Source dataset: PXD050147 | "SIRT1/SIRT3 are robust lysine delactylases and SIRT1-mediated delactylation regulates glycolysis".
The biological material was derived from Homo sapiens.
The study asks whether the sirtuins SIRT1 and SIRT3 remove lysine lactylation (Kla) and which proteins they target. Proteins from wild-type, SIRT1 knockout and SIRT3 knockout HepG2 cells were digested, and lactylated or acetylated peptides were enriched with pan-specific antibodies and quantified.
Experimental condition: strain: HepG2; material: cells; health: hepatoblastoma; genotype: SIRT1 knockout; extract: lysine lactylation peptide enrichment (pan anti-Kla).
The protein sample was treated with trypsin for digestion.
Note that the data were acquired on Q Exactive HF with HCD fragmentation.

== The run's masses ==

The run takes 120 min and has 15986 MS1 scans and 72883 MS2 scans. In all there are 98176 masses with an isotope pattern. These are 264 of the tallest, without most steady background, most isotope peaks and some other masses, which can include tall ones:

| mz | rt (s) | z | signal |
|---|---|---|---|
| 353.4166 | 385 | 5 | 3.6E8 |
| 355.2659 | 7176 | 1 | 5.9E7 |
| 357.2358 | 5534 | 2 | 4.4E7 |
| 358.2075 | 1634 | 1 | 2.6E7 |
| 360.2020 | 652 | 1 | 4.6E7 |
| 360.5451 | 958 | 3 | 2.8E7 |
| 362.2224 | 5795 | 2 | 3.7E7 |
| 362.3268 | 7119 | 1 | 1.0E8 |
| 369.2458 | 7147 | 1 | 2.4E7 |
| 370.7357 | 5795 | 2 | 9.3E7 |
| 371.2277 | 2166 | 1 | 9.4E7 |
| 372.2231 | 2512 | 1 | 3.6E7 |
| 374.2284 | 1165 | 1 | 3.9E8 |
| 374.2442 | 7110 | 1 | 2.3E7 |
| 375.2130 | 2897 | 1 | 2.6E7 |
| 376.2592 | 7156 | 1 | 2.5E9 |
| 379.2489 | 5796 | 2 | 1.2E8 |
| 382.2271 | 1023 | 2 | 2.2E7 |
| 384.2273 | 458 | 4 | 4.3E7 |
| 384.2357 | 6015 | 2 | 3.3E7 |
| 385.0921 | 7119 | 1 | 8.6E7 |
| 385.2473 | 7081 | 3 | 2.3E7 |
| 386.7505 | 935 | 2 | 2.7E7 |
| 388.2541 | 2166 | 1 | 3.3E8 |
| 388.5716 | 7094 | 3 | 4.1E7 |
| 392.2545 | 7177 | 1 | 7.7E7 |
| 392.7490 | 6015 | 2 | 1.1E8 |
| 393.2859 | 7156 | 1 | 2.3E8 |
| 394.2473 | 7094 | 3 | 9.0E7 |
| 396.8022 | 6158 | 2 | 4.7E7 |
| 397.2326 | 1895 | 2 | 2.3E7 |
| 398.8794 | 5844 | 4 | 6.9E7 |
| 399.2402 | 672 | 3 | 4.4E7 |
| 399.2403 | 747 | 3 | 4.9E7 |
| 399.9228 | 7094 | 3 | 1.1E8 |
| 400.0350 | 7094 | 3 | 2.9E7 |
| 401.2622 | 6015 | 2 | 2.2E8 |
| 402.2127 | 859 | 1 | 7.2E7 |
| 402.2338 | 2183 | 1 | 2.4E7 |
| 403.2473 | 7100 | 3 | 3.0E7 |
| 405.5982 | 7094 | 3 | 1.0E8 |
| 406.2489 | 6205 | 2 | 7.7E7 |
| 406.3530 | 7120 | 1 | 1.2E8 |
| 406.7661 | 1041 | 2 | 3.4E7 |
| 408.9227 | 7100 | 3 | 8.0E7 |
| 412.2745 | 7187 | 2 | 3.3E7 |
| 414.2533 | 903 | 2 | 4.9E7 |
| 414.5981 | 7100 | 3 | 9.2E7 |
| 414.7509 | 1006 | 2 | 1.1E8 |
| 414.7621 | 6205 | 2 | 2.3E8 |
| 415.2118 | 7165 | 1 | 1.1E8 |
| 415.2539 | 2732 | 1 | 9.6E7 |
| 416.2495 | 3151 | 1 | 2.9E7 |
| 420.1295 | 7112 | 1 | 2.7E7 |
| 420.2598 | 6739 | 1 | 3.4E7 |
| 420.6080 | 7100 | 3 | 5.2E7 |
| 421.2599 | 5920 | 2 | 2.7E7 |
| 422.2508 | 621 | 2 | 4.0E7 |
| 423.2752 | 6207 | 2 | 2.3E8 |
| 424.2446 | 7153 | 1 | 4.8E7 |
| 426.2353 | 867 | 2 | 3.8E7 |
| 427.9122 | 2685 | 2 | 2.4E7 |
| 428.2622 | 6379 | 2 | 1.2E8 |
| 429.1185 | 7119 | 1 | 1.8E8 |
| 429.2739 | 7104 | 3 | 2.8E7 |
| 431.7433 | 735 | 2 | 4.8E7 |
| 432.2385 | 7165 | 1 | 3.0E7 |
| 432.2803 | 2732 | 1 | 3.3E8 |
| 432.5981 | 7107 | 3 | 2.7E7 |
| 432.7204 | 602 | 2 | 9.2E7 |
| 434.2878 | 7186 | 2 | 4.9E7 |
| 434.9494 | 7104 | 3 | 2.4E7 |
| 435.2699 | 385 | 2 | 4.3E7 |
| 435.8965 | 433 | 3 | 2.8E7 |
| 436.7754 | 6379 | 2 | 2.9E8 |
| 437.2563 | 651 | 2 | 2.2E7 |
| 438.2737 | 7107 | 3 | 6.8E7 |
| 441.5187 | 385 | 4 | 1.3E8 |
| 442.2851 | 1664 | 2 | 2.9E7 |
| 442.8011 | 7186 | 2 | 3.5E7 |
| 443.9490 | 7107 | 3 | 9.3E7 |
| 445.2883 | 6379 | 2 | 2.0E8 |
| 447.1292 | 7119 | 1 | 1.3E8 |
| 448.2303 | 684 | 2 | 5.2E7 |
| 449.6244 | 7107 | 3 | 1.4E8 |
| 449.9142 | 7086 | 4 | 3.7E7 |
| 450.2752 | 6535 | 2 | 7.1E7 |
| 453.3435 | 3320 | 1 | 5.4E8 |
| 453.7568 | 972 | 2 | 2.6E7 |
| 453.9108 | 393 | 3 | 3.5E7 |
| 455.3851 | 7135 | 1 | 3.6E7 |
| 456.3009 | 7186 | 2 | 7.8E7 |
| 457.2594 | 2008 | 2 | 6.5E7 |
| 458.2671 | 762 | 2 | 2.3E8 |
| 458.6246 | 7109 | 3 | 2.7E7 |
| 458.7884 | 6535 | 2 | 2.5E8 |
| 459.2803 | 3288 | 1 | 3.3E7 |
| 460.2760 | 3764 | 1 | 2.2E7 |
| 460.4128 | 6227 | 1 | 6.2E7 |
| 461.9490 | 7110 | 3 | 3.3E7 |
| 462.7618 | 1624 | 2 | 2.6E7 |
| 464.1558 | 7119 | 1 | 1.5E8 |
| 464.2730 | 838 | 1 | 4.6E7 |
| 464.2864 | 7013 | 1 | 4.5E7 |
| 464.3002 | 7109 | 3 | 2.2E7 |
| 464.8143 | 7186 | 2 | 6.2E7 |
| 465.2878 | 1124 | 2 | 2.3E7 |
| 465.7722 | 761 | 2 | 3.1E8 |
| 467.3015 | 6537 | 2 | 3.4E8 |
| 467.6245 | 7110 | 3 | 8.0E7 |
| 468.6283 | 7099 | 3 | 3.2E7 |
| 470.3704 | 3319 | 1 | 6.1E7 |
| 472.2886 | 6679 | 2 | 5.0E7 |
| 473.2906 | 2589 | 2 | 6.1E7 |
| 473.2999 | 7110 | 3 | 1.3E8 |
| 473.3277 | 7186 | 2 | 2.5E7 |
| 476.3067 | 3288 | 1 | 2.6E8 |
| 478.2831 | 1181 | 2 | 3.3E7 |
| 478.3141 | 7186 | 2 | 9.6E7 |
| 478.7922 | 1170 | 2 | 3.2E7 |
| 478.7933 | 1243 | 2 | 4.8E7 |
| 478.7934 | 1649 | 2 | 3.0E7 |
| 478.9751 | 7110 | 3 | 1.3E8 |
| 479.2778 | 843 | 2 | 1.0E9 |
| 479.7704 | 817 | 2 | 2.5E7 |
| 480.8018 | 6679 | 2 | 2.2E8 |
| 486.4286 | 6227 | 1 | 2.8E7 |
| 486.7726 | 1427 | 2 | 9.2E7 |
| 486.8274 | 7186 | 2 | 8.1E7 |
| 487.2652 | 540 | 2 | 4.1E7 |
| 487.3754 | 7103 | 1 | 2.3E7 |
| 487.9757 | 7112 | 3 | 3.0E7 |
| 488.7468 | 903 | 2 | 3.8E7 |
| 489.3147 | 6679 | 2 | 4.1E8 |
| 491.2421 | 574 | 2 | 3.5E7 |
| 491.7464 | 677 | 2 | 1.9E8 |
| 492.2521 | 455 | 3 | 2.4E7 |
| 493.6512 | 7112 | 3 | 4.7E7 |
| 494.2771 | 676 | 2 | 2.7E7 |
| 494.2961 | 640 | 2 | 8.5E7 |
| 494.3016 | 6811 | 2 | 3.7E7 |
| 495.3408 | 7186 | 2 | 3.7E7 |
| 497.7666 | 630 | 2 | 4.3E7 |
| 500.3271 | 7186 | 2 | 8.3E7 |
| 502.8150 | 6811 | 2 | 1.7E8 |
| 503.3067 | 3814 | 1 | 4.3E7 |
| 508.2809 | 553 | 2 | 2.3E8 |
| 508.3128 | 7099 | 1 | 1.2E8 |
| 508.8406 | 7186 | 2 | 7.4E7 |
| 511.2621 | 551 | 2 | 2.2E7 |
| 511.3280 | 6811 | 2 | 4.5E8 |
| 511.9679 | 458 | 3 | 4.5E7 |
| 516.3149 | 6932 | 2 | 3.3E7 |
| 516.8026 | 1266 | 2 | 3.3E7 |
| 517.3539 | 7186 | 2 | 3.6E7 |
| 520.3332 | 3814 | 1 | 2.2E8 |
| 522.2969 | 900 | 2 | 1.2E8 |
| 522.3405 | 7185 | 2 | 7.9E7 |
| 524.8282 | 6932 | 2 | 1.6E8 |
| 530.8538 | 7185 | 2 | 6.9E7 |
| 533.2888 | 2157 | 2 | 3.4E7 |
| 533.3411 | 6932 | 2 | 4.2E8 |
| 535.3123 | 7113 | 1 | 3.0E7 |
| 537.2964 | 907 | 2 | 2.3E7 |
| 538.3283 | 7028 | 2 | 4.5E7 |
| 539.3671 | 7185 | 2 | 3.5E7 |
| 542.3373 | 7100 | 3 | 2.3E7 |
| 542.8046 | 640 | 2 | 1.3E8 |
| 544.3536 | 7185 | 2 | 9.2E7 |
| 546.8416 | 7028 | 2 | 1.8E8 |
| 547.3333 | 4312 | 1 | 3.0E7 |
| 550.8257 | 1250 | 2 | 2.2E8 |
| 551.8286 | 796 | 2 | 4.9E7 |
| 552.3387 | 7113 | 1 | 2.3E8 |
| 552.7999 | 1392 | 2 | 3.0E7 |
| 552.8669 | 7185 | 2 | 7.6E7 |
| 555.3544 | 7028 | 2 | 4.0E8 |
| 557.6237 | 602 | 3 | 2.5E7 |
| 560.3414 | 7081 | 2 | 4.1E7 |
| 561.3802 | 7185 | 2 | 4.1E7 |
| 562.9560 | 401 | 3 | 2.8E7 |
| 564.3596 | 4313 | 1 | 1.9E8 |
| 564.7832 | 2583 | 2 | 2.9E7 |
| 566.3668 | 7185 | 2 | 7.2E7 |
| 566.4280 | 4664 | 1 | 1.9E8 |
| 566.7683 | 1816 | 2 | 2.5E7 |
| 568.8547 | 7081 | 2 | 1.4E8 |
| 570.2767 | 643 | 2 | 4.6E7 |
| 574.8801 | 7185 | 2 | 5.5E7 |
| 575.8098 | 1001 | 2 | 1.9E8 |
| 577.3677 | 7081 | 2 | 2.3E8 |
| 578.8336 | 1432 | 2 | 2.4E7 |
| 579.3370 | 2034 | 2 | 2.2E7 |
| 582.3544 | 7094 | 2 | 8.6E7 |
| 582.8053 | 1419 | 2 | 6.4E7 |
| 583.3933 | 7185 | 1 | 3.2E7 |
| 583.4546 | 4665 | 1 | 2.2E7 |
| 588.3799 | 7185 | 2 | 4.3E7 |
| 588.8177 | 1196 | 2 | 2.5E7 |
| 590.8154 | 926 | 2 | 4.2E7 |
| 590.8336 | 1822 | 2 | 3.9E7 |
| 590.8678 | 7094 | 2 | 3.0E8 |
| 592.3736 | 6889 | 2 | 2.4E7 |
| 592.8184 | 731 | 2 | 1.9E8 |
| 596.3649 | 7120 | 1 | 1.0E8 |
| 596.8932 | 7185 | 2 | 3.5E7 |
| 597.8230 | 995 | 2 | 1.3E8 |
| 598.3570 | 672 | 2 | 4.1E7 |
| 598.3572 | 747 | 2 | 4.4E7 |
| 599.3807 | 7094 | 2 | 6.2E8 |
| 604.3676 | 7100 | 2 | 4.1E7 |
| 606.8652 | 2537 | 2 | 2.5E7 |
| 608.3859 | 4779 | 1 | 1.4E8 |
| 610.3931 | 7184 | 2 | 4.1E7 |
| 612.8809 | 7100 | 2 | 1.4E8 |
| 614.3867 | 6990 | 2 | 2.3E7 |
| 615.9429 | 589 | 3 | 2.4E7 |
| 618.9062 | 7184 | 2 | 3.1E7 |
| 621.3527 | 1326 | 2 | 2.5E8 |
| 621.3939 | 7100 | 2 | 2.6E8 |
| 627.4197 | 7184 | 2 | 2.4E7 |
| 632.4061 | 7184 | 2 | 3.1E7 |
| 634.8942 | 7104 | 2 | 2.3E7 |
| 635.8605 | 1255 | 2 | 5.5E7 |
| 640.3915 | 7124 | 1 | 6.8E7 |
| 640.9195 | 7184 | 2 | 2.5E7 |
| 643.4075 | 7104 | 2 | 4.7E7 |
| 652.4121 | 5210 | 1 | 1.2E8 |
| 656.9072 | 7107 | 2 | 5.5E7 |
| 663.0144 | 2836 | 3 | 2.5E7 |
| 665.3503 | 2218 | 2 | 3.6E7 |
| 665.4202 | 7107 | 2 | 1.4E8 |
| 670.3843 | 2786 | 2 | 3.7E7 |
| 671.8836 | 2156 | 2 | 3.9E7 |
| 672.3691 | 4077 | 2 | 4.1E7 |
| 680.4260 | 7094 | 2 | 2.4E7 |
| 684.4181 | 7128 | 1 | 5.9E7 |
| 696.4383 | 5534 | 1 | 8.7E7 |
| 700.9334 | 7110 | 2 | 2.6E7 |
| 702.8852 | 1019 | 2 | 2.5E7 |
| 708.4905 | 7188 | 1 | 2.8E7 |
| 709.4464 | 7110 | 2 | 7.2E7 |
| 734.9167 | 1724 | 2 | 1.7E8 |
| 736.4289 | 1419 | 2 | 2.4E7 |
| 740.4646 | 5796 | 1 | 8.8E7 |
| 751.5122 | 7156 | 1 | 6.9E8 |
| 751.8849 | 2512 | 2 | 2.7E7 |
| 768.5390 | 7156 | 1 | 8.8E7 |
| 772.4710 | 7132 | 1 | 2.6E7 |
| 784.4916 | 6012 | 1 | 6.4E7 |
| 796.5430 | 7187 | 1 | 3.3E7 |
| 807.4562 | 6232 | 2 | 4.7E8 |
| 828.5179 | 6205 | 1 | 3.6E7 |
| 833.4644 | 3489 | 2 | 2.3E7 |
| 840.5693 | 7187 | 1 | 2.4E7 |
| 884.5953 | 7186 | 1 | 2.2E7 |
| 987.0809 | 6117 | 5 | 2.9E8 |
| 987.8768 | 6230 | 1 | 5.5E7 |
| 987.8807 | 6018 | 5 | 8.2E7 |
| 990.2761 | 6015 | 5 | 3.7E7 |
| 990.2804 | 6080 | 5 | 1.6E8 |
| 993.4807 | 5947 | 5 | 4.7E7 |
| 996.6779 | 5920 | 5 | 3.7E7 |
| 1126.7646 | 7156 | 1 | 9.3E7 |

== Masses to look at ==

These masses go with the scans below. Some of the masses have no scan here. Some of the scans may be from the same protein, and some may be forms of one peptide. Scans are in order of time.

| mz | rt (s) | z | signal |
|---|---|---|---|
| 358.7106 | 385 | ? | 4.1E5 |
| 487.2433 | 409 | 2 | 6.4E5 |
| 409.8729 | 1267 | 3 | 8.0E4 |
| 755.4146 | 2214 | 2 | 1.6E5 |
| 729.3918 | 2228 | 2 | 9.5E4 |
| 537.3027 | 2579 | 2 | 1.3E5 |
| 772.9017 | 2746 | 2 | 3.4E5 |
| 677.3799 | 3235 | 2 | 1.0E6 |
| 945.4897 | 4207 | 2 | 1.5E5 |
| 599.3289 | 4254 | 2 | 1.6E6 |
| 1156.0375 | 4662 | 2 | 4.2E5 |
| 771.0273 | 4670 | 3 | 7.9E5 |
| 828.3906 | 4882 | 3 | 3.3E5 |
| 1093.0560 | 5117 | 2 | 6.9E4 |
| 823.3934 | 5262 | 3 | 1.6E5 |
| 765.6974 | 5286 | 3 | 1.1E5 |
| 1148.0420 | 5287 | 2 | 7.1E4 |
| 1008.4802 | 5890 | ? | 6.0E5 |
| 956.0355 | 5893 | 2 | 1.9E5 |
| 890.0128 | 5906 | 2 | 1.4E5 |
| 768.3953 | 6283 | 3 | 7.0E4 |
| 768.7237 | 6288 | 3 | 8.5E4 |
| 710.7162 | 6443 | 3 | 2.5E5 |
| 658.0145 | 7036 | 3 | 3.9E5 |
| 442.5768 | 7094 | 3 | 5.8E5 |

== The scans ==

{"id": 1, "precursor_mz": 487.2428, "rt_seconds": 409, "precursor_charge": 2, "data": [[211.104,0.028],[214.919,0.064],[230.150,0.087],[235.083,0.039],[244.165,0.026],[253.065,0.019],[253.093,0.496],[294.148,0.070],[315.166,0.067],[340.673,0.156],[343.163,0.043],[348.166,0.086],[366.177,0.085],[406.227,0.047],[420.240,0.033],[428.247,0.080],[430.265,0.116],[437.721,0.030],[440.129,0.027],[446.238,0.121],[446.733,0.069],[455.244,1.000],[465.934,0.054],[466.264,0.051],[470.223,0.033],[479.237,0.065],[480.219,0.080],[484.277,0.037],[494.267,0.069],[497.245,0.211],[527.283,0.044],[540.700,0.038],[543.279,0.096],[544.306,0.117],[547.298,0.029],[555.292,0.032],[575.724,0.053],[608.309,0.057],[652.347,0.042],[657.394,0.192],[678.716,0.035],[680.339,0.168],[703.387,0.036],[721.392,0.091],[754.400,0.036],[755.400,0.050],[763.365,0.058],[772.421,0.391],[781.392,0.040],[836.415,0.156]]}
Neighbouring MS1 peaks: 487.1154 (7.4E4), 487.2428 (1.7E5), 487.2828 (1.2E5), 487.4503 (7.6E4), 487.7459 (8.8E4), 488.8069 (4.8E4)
Fragment ions: {"y_2 +M[Oxidation]K": 294.15, "y_3 +K[Lactyl]": 494.27, "y_4 +N": 608.31, "y_5 +I": 721.39, "y_6 +D": 836.42, "b_2 +HD": 253.09, "b_3 +I": 366.18, "b_4 +N": 480.22, "b_5 +K[Lactyl]": 680.34, "b_5^2": 340.67, "y_2-CH4SO": 230.15, "y_3-CH4SO": 430.27, "y_4-CH4SO": 544.31, "y_5-CH4SO": 657.39, "y_6-CH4SO": 772.42, "b_2-H2O": 235.08, "b_3-H2O": 348.17, "parent-CH4SO^2": 455.24, "internal-DIN": 343.16, "internal-INK[Lactyl]": 428.25, "internal-DINK[Lactyl]": 543.28}
Peptide matches:
- HDINK[Lactyl]M[Oxidation]K [75%]

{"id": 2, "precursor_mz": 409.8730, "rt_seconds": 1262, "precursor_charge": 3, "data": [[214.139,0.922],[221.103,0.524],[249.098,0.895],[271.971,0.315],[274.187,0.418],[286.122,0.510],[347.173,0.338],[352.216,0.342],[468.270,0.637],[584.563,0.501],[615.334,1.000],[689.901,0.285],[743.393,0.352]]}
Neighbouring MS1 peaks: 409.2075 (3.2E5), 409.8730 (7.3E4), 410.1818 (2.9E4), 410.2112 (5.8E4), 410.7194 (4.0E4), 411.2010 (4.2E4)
Fragment ions: {"y_2 +VR": 274.19, "y_4 +GH": 468.27, "y_5 +F": 615.33, "y_6 +Q": 743.39, "b_2-H2O": 249.10, "internal-FAQ": 347.17}
Peptide matches:
- EHFAQFGHVR [90%]

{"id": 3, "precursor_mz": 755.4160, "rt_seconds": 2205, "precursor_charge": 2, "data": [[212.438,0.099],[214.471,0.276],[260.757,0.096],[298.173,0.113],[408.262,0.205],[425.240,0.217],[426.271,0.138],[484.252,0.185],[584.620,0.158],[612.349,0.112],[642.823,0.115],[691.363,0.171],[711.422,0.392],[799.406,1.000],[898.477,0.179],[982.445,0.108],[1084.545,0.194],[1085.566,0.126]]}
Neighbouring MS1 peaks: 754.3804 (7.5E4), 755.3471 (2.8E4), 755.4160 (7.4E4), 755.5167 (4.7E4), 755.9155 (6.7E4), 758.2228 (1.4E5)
Fragment ions: {"y_9": 799.41, "y_10 +V": 898.48, "y_11 +W": 1084.55, "y_13^2 +PK[Lactyl]": 691.36, "b_3 +KPK[Lactyl]": 426.27, "b_4 +W": 612.35, "b_5 +V": 711.42, "b_3-H2O": 408.26, "internal-PK[Lactyl]": 298.17, "internal-PK[Lactyl]W": 484.25}
Peptide matches:
- KPK[Lactyl]WVPPAASGGSR [30%]
- K[Lactyl]PKWVPPAASGGSR [5%]

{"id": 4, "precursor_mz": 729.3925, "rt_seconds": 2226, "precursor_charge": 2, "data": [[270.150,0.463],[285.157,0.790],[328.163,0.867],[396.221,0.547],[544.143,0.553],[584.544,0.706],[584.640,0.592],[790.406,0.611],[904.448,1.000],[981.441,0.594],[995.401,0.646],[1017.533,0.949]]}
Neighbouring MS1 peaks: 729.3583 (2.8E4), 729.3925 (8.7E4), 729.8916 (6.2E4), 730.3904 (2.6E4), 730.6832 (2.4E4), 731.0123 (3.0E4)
Fragment ions: {"y_7": 790.41, "y_8 +N": 904.45, "y_9 +I": 1017.53, "b_4": 328.16, "internal-NGL": 285.16}
Peptide matches:
- GVNGLINGK[Lactyl]ANSNK [35%]

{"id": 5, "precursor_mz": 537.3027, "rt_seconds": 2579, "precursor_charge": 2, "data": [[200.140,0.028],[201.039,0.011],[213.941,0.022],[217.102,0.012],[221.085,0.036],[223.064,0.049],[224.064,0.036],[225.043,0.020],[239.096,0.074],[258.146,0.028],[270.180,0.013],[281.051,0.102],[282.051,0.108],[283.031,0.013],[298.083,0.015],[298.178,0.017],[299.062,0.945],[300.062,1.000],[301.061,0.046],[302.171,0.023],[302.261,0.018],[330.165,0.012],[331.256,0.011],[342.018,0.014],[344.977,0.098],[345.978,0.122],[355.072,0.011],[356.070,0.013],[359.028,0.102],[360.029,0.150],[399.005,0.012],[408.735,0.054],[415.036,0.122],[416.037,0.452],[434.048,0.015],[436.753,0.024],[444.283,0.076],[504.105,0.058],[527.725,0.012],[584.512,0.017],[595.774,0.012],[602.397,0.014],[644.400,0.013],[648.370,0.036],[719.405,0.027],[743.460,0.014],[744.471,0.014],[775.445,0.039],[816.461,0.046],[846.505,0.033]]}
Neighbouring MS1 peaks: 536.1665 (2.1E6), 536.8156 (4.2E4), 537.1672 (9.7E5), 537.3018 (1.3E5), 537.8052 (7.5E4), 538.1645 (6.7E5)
Fragment ions: {"y_3 +PK[Lactyl]K": 444.28, "y_5 +GF": 648.37, "y_6 +A": 719.41, "y_7 +P": 816.46, "y_7^2": 408.74, "b_3 +GVT": 258.15}
Peptide matches:
- GVTPAGFPK[Lactyl]K [30%]
- GVTPAGFPKK[Lactyl] [5%]

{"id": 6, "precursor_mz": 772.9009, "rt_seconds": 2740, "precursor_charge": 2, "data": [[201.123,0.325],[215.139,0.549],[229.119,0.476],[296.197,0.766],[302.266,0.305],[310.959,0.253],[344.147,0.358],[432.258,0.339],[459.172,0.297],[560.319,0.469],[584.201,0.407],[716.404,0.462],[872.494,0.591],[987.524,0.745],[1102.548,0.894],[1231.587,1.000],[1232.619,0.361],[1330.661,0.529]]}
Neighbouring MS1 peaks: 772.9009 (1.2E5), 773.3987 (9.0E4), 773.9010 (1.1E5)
Fragment ions: {"y_3 +GK[Lactyl]R": 432.26, "y_4 +Q": 560.32, "y_6 +GV": 716.40, "y_8 +VG": 872.49, "y_9 +D": 987.52, "y_10 +D": 1102.55, "y_11 +E": 1231.59, "y_12 +V": 1330.66, "b_2 +IT": 215.14, "b_3-H2O": 296.20, "internal-TV": 201.12, "internal-VE": 229.12, "internal-VED": 344.15, "internal-VEDD": 459.17}
Peptide matches:
- ITVEDDVGGVQGK[Lactyl]R [90%]

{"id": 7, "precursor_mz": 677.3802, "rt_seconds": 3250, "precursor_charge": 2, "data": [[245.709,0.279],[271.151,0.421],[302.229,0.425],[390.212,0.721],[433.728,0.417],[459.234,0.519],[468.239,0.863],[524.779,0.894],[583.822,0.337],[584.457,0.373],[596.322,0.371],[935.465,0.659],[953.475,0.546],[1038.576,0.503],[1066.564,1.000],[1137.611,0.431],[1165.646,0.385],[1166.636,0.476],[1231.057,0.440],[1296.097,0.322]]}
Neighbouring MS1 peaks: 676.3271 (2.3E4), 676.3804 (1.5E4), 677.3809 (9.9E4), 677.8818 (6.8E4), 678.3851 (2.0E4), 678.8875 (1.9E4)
Fragment ions: {"b_2 +RN": 271.15, "b_7^2": 390.21, "b_8^2 +S": 433.73, "b_9 +S": 953.48, "b_10 +L": 1066.56, "b_9-H2O": 935.47, "b_9-H2O^2": 468.24, "b_10-H2O^2": 524.78, "a_10": 1038.58}
Peptide matches:
- RNPPGGK[Lactyl]SSLVLG [90%]

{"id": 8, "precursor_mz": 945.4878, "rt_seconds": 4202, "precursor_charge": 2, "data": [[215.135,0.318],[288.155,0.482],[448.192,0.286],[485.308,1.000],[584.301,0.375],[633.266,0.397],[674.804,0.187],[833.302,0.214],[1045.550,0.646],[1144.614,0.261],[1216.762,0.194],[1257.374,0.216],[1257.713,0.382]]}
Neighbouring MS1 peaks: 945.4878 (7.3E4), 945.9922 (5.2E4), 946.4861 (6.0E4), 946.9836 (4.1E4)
Fragment ions: {"y_5": 485.31, "y_11": 1045.55, "y_12 +V": 1144.61, "y_13 +L": 1257.71, "b_2 +SK[Lactyl]": 288.16, "b_5 +C[Carbamidomethyl]NA": 633.27}
Peptide matches:
- SK[Lactyl]C[Carbamidomethyl]NALVTSVDSAPAAVK [40%]

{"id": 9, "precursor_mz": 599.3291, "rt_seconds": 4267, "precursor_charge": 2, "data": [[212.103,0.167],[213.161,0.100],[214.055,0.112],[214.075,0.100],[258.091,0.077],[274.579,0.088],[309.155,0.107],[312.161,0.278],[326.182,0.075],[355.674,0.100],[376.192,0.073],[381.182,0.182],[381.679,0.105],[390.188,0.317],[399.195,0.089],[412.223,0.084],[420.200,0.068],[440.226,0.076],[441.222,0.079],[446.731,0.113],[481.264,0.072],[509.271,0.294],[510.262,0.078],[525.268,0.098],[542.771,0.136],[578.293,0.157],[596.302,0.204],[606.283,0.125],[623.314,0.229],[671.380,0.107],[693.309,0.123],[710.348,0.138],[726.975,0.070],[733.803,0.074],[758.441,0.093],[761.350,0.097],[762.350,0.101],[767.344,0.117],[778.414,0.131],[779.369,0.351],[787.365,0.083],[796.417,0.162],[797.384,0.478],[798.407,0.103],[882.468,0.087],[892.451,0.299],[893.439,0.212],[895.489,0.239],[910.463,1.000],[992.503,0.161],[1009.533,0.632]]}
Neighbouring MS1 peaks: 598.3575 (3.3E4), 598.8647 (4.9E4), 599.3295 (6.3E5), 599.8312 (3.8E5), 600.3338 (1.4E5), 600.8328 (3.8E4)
Compared with scan 7, this peptide measures about 156.10 Da lighter. Shifted by that mass, divided by the ion's charge: that scan's b_7^2 to 312.16 (b_6^2 here), b_8^2 to 355.67 (b_7^2 here), b_9 to 797.38 (b_8 here), b_10 to 910.46 (b_9 here).
Fragment ions: {"b_2 +NP": 212.10, "b_3 +P": 309.16, "b_6 +GGK[Lactyl]": 623.31, "b_6^2": 312.16, "b_7 +S": 710.35, "b_7^2": 355.67, "b_8 +S": 797.38, "b_8^2": 399.20, "b_9 +L": 910.46, "b_10 +V": 1009.53, "b_6-NH3": 606.28, "b_8-H2O": 779.37, "b_8-H2O^2": 390.19, "b_9-H2O": 892.45, "b_9-NH3": 893.44, "b_9-H2O^2": 446.73, "b_10-NH3": 992.50, "a_9": 882.47, "internal-LV": 213.16, "internal-PGGK[Lactyl]": 412.22, "internal-PPGGK[Lactyl]": 509.27, "internal-PPGGK[Lactyl]S": 596.30}
Peptide matches:
- NPPGGK[Lactyl]SSLVLG [75%]

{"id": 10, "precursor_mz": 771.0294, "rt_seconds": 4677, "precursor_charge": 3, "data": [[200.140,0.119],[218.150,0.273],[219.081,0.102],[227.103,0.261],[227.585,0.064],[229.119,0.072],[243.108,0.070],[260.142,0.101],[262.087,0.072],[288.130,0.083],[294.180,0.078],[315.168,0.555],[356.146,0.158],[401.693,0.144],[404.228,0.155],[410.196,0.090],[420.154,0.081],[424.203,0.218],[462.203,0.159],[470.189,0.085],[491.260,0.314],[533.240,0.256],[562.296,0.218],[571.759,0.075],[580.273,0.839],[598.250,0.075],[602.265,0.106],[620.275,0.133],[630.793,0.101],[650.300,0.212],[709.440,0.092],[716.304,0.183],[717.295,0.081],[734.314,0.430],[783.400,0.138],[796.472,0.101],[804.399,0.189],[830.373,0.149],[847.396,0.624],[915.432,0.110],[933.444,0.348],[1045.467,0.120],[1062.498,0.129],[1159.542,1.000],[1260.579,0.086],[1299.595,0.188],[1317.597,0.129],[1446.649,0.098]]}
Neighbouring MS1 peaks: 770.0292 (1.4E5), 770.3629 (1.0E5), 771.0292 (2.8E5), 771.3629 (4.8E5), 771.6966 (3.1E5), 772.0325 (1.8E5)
Fragment ions: {"y_2 +AK": 218.15, "y_3 +W": 404.23, "y_4 +S": 491.26, "y_5 +A": 562.30, "y_7 +NQ": 804.40, "y_8 +E": 933.44, "y_9 +E": 1062.50, "y_10 +P": 1159.54, "y_10^2": 580.27, "y_11 +T": 1260.58, "y_11^2": 630.79, "y_12 +G": 1317.60, "b_2 +NK[Lactyl]": 315.17, "b_3 +M[Oxidation]": 462.20, "b_4 +A": 533.24, "b_5 +S": 620.28, "b_6 +N": 734.31, "b_7 +I": 847.40, "b_7^2": 424.20, "y_2-H2O": 200.14, "y_8-H2O": 915.43, "y_9-NH3": 1045.47, "y_10-NH3^2": 571.76, "y_12-H2O": 1299.60, "y_12-H2O^2": 650.30, "y_13-H2O": 1446.65, "b_5-H2O": 602.27, "b_6-H2O": 716.30, "b_6-NH3": 717.30, "b_7-CH4SO": 783.40, "b_7-NH3": 830.37, "internal-M[Oxidation]A": 219.08, "internal-PE": 227.10, "internal-NQ": 243.11, "internal-PEE": 356.15, "internal-M[Oxidation]ASN": 420.15, "internal-PEEN": 470.19, "internal-PEENQ": 598.25}
Peptide matches:
- NK[Lactyl]M[Oxidation]ASNIFGTPEENQASWAK [70%]

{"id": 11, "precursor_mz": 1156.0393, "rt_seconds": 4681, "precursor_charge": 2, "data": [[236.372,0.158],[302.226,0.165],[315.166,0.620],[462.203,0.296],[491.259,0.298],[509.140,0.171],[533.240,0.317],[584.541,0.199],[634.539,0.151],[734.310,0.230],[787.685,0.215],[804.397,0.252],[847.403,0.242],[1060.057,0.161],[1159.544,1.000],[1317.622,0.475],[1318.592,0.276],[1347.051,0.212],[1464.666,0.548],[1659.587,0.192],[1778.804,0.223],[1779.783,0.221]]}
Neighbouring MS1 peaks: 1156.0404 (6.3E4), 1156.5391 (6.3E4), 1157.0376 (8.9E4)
Fragment ions: {"y_4": 491.26, "y_7 +NQA": 804.40, "y_10 +PEE": 1159.54, "y_12 +GT": 1317.62, "y_13 +F": 1464.67, "y_16 +SNI": 1778.80, "b_2 +NK[Lactyl]": 315.17, "b_3 +M[Oxidation]": 462.20, "b_4 +A": 533.24, "b_6 +SN": 734.31, "b_7 +I": 847.40}
Peptide matches:
- NK[Lactyl]M[Oxidation]ASNIFGTPEENQASWAK [40%]

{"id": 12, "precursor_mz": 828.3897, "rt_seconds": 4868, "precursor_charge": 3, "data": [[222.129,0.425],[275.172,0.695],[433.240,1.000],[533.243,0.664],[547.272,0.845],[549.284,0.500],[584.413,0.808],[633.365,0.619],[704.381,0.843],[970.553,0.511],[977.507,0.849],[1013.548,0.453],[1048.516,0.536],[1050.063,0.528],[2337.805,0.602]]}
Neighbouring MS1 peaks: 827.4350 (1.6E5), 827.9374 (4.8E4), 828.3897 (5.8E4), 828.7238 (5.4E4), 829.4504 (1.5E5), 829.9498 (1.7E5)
Fragment ions: {"y_3 +GAK": 275.17, "y_5 +SA": 433.24, "y_6 +K[Lactyl]": 633.37, "y_7 +A": 704.38, "y_9 +SW": 977.51, "b_5": 533.24}
Peptide matches:
- M[Oxidation]ASNIFGTPEENQASWAK[Lactyl]SAGAK [40%]

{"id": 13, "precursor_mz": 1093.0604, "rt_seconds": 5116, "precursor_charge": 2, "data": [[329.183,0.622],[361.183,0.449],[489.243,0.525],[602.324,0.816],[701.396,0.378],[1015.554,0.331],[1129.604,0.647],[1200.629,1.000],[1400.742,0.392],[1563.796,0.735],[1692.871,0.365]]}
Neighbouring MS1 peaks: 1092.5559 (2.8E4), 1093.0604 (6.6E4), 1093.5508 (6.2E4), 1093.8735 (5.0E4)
Fragment ions: {"y_3 +ADR": 361.18, "y_4 +Q": 489.24, "y_5 +L": 602.32, "y_6 +V": 701.40, "y_9 +SNL": 1015.55, "y_10 +N": 1129.60, "y_11 +A": 1200.63, "y_12 +K[Lactyl]": 1400.74, "y_13 +Y": 1563.80, "y_14 +E": 1692.87, "b_3 +SLQ": 329.18}
Peptide matches:
- SLQYEYK[Lactyl]ANSNLVLQADR selected as M+1 [90%]

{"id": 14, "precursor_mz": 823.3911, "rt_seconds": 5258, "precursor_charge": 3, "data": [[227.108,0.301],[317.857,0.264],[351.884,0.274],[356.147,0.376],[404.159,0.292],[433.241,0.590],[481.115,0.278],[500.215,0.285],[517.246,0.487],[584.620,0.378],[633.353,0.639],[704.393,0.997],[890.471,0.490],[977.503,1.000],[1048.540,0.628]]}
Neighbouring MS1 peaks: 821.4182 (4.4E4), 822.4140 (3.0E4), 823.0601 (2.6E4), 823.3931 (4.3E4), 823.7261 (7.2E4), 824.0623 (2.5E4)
Fragment ions: {"y_5": 433.24, "y_6 +K[Lactyl]": 633.35, "y_7 +A": 704.39, "y_8 +W": 890.47, "y_9 +S": 977.50, "y_10 +A": 1048.54, "b_4": 404.16, "b_5 +I": 517.25, "b_5-NH3": 500.22, "internal-PEE": 356.15}
Peptide matches:
- MASNIFGTPEENQASWAK[Lactyl]SAGAK selected as M+1 [35%]

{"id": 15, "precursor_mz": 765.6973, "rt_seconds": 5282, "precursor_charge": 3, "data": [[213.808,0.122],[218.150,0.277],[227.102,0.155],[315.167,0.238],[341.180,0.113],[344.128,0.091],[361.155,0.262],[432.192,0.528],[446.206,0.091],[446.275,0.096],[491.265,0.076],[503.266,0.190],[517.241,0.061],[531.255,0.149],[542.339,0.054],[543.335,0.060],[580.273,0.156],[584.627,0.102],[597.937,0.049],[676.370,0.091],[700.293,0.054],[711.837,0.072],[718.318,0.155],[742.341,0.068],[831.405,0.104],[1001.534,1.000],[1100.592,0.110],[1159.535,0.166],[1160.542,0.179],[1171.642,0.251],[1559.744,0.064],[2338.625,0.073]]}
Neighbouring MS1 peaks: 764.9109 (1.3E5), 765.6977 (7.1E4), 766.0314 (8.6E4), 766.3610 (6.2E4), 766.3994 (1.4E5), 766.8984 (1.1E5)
Fragment ions: {"y_2 +AK": 218.15, "y_4 +SW": 491.27, "y_10": 1159.54, "y_10^2": 580.27, "b_2 +NK[Lactyl]": 315.17, "b_3 +M": 446.21, "b_4 +A": 517.24, "b_6 +SN": 718.32, "b_7 +I": 831.41, "y_14-H2O": 1559.74, "y_10 iso1": 1160.54}
Peptide matches:
- NK[Lactyl]MASNIFGTPEENQASWAK [40%]

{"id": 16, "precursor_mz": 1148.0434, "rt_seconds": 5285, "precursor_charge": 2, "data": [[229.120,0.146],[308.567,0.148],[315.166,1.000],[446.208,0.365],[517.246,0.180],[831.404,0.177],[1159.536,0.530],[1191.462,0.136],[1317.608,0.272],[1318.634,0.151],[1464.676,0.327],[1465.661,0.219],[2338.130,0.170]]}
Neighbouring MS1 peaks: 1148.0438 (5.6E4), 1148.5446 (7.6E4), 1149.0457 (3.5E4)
Fragment ions: {"y_10": 1159.54, "y_12 +GT": 1317.61, "y_13 +F": 1464.68, "b_2 +NK[Lactyl]": 315.17, "b_3 +M": 446.21, "b_4 +A": 517.25, "b_7 +SNI": 831.40}
Peptide matches:
- NK[Lactyl]MASNIFGTPEENQASWAK [40%]

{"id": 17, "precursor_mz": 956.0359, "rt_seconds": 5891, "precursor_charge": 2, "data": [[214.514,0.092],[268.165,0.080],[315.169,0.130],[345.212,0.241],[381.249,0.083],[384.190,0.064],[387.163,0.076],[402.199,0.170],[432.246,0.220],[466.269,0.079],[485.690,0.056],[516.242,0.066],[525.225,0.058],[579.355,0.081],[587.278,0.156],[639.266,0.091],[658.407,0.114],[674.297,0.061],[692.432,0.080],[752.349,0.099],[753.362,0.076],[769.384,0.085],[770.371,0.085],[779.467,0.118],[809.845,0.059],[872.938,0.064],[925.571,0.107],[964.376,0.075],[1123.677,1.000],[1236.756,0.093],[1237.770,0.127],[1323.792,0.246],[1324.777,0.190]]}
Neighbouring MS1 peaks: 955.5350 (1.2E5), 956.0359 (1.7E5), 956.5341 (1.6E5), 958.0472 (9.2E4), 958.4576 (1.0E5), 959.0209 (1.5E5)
Fragment ions: {"y_3 +PTK": 345.21, "y_4 +S": 432.25, "y_6 +LL": 658.41, "y_9 +PAV": 925.57, "y_11 +PT": 1123.68, "y_12 +L": 1236.76, "y_13 +S": 1323.79, "b_4": 387.16, "b_5 +K[Lactyl]": 587.28, "b_7-H2O": 769.38, "b_7-NH3": 770.37, "internal-PAV": 268.17, "internal-NK[Lactyl]": 315.17, "internal-PAVL": 381.25, "internal-SNK[Lactyl]-H2O": 384.19, "internal-SNK[Lactyl]": 402.20, "internal-PTPAV": 466.27, "internal-NSNK[Lactyl]": 516.24, "y_12 iso1": 1237.77}
Peptide matches:
- ANSNK[Lactyl]SLPTPAVLLSPTK selected as M+1 [40%]

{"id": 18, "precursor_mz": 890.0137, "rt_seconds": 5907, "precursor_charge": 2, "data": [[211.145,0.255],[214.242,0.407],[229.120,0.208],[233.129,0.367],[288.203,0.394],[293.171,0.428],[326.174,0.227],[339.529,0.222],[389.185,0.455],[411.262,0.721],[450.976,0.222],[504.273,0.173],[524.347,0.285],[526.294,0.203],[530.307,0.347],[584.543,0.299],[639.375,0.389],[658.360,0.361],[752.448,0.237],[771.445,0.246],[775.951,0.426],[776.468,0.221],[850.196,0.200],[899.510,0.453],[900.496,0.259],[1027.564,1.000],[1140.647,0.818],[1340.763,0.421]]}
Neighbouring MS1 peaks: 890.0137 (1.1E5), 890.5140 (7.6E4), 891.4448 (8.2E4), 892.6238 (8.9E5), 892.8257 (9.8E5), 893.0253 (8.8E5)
Fragment ions: {"y_2 +IR": 288.20, "y_4 +NQ": 530.31, "y_5 +Q": 658.36, "y_6 +L": 771.45, "y_7 +Q": 899.51, "y_8 +Q": 1027.56, "y_9 +L": 1140.65, "y_10 +K[Lactyl]": 1340.76, "y_12^2 +PL": 775.95, "b_2 +LD": 229.12, "b_3 +P": 326.17, "b_5 +LK[Lactyl]": 639.38, "b_6 +L": 752.45, "internal-PL": 211.15, "internal-PLK[Lactyl]": 411.26, "internal-PLK[Lactyl]L": 524.35}
Peptide matches:
- LDPLK[Lactyl]LQQLQNQIR [75%]

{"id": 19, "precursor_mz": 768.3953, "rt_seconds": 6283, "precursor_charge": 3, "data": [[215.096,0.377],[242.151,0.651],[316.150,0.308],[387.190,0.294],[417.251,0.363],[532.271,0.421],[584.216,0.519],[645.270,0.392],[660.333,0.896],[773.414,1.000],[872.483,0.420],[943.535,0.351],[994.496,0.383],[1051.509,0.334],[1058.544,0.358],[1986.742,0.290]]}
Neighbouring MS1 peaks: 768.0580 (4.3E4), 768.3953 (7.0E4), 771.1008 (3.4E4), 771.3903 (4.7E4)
Fragment ions: {"y_3 +LER": 417.25, "y_4 +D": 532.27, "y_5 +Q": 660.33, "y_6 +I": 773.41, "y_7 +V": 872.48, "y_8 +A": 943.54, "y_9 +D": 1058.54, "b_4": 387.19, "b_6 +EE": 645.27, "internal-IQ": 242.15, "internal-K[Lactyl]D": 316.15}
Peptide matches:
- IASDEEIQGTK[Lactyl]DAVIQDLER selected as M+1 [40%]

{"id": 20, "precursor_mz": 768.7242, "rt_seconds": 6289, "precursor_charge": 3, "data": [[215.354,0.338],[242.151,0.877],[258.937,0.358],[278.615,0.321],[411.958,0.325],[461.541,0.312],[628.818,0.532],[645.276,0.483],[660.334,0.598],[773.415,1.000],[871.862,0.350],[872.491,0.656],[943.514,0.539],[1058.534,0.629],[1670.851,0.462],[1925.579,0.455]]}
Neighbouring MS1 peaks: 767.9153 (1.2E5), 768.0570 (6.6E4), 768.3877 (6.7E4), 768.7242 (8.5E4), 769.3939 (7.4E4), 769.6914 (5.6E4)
Fragment ions: {"y_5": 660.33, "y_6 +I": 773.42, "y_7 +V": 872.49, "y_8 +A": 943.51, "y_9 +D": 1058.53, "b_6": 645.28, "internal-IQ": 242.15}
Peptide matches:
- IASDEEIQGTK[Lactyl]DAVIQDLER selected as M+2 [40%]

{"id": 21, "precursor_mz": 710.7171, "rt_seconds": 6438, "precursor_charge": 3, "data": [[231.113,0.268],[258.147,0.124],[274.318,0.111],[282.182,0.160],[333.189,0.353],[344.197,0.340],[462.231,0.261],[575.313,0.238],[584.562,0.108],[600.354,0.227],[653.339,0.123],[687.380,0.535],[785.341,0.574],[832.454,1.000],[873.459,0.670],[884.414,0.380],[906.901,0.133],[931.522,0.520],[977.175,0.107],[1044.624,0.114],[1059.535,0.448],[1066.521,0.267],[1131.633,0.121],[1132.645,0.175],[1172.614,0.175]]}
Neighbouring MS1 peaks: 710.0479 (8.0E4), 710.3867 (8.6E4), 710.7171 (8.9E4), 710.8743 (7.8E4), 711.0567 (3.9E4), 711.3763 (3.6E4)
Fragment ions: {"y_3 +GTR": 333.19, "y_4 +E": 462.23, "y_5 +L": 575.31, "y_7 +GK[Lactyl]": 832.45, "y_8 +V": 931.52, "y_10 +SL": 1131.63, "b_7": 785.34, "b_8 +V": 884.41, "b_10-H2O": 1066.52, "internal-GK[Lactyl]": 258.15, "y_10 iso1": 1132.65}
Peptide matches:
- RDEPTGEVLSLVGK[Lactyl]LEGTR selected as M+2 [90%]

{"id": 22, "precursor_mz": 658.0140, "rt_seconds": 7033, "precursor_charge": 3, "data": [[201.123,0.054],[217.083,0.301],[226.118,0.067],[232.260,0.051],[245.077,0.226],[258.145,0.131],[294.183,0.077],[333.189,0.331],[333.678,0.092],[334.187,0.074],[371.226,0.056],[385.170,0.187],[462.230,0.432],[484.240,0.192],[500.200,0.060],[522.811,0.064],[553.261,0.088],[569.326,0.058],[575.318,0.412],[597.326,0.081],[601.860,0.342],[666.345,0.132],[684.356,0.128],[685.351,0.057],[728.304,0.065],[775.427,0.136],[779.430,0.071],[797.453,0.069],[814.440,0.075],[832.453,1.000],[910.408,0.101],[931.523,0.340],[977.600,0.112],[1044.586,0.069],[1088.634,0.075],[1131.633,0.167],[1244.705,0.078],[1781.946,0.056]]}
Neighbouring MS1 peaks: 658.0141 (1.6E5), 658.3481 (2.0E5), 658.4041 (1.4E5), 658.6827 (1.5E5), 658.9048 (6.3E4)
Fragment ions: {"y_3 +GTR": 333.19, "y_4 +E": 462.23, "y_5 +L": 575.32, "y_6 +K[Lactyl]": 775.43, "y_7 +G": 832.45, "y_8 +V": 931.52, "y_9 +L": 1044.59, "y_9^2": 522.81, "y_10 +S": 1131.63, "y_11 +L": 1244.71, "b_2 +DE": 245.08, "b_5 +PTG": 500.20, "b_7 +EV": 728.30, "y_7-H2O": 814.44, "b_9-H2O": 910.41, "a_2": 217.08, "internal-LS": 201.12, "internal-GK[Lactyl]": 258.15, "internal-GK[Lactyl]L": 371.23, "internal-EPTG": 385.17, "internal-PTGEV": 484.24, "internal-PTGEVL": 597.33}
Peptide matches:
- DEPTGEVLSLVGK[Lactyl]LEGTR [75%]

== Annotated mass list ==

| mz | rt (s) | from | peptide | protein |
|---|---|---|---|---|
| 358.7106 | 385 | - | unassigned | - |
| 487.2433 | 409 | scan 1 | HDINK[Lactyl]M[Oxidation]K (uncertain) | SNRNP200, if the peptide is right |
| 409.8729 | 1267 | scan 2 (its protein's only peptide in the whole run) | EHFAQFGHVR | SLIRP (rests on one peptide) |
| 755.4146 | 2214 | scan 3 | KPK[Lactyl]WVPPAASGGSR (only a guess) | RAD51AP1, if the peptide is right |
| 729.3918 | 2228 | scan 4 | GVNGLINGK[Lactyl]ANSNK (only a guess) | PALLD, if the peptide is right |
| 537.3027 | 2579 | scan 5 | GVTPAGFPK[Lactyl]K (only a guess) | PALLD, if the peptide is right |
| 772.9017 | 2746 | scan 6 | ITVEDDVGGVQGK[Lactyl]R | RAD51AP1 |
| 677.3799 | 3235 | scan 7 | RNPPGGK[Lactyl]SSLVLG | JPT1 |
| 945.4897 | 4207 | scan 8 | SK[Lactyl]C[Carbamidomethyl]NALVTSVDSAPAAVK (only a guess) | RAD51AP1, if the peptide is right |
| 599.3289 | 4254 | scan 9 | NPPGGK[Lactyl]SSLVLG (uncertain) | JPT1, if the peptide is right |
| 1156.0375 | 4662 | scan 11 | NK[Lactyl]M[Oxidation]ASNIFGTPEENQASWAK (only a guess) | JPT1, if the peptide is right |
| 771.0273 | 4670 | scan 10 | NK[Lactyl]M[Oxidation]ASNIFGTPEENQASWAK (uncertain) | JPT1, if the peptide is right |
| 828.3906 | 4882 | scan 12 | M[Oxidation]ASNIFGTPEENQASWAK[Lactyl]SAGAK (only a guess) | JPT1, if the peptide is right |
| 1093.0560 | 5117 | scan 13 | SLQYEYK[Lactyl]ANSNLVLQADR selected as M+1 | SNRNP200 |
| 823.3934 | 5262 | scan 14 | MASNIFGTPEENQASWAK[Lactyl]SAGAK selected as M+1 (only a guess) | JPT1, if the peptide is right |
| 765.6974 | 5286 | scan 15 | NK[Lactyl]MASNIFGTPEENQASWAK (only a guess) | JPT1, if the peptide is right |
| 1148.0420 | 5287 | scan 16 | NK[Lactyl]MASNIFGTPEENQASWAK (only a guess) | JPT1, if the peptide is right |
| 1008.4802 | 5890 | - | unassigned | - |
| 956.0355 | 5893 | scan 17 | ANSNK[Lactyl]SLPTPAVLLSPTK selected as M+1 (only a guess) | PALLD, if the peptide is right |
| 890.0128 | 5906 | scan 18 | LDPLK[Lactyl]LQQLQNQIR (uncertain) | PALLD, if the peptide is right |
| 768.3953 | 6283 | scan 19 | IASDEEIQGTK[Lactyl]DAVIQDLER selected as M+1 (only a guess) | PALLD, if the peptide is right |
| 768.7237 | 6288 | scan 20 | IASDEEIQGTK[Lactyl]DAVIQDLER selected as M+2 (only a guess) | PALLD, if the peptide is right |
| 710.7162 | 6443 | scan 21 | RDEPTGEVLSLVGK[Lactyl]LEGTR selected as M+2 | SNRNP200 |
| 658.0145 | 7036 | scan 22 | DEPTGEVLSLVGK[Lactyl]LEGTR (uncertain) | SNRNP200, if the peptide is right |
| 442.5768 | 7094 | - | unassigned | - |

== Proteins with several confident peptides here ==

- Scans 13 and 21: 2 peptides of U5 small nuclear ribonucleoprotein 200 kDa helicase (SNRNP200, O75643). These scans cover residues 8-25 and 33-51 of its 2136 residues. Scans 1 and 22 may belong here too.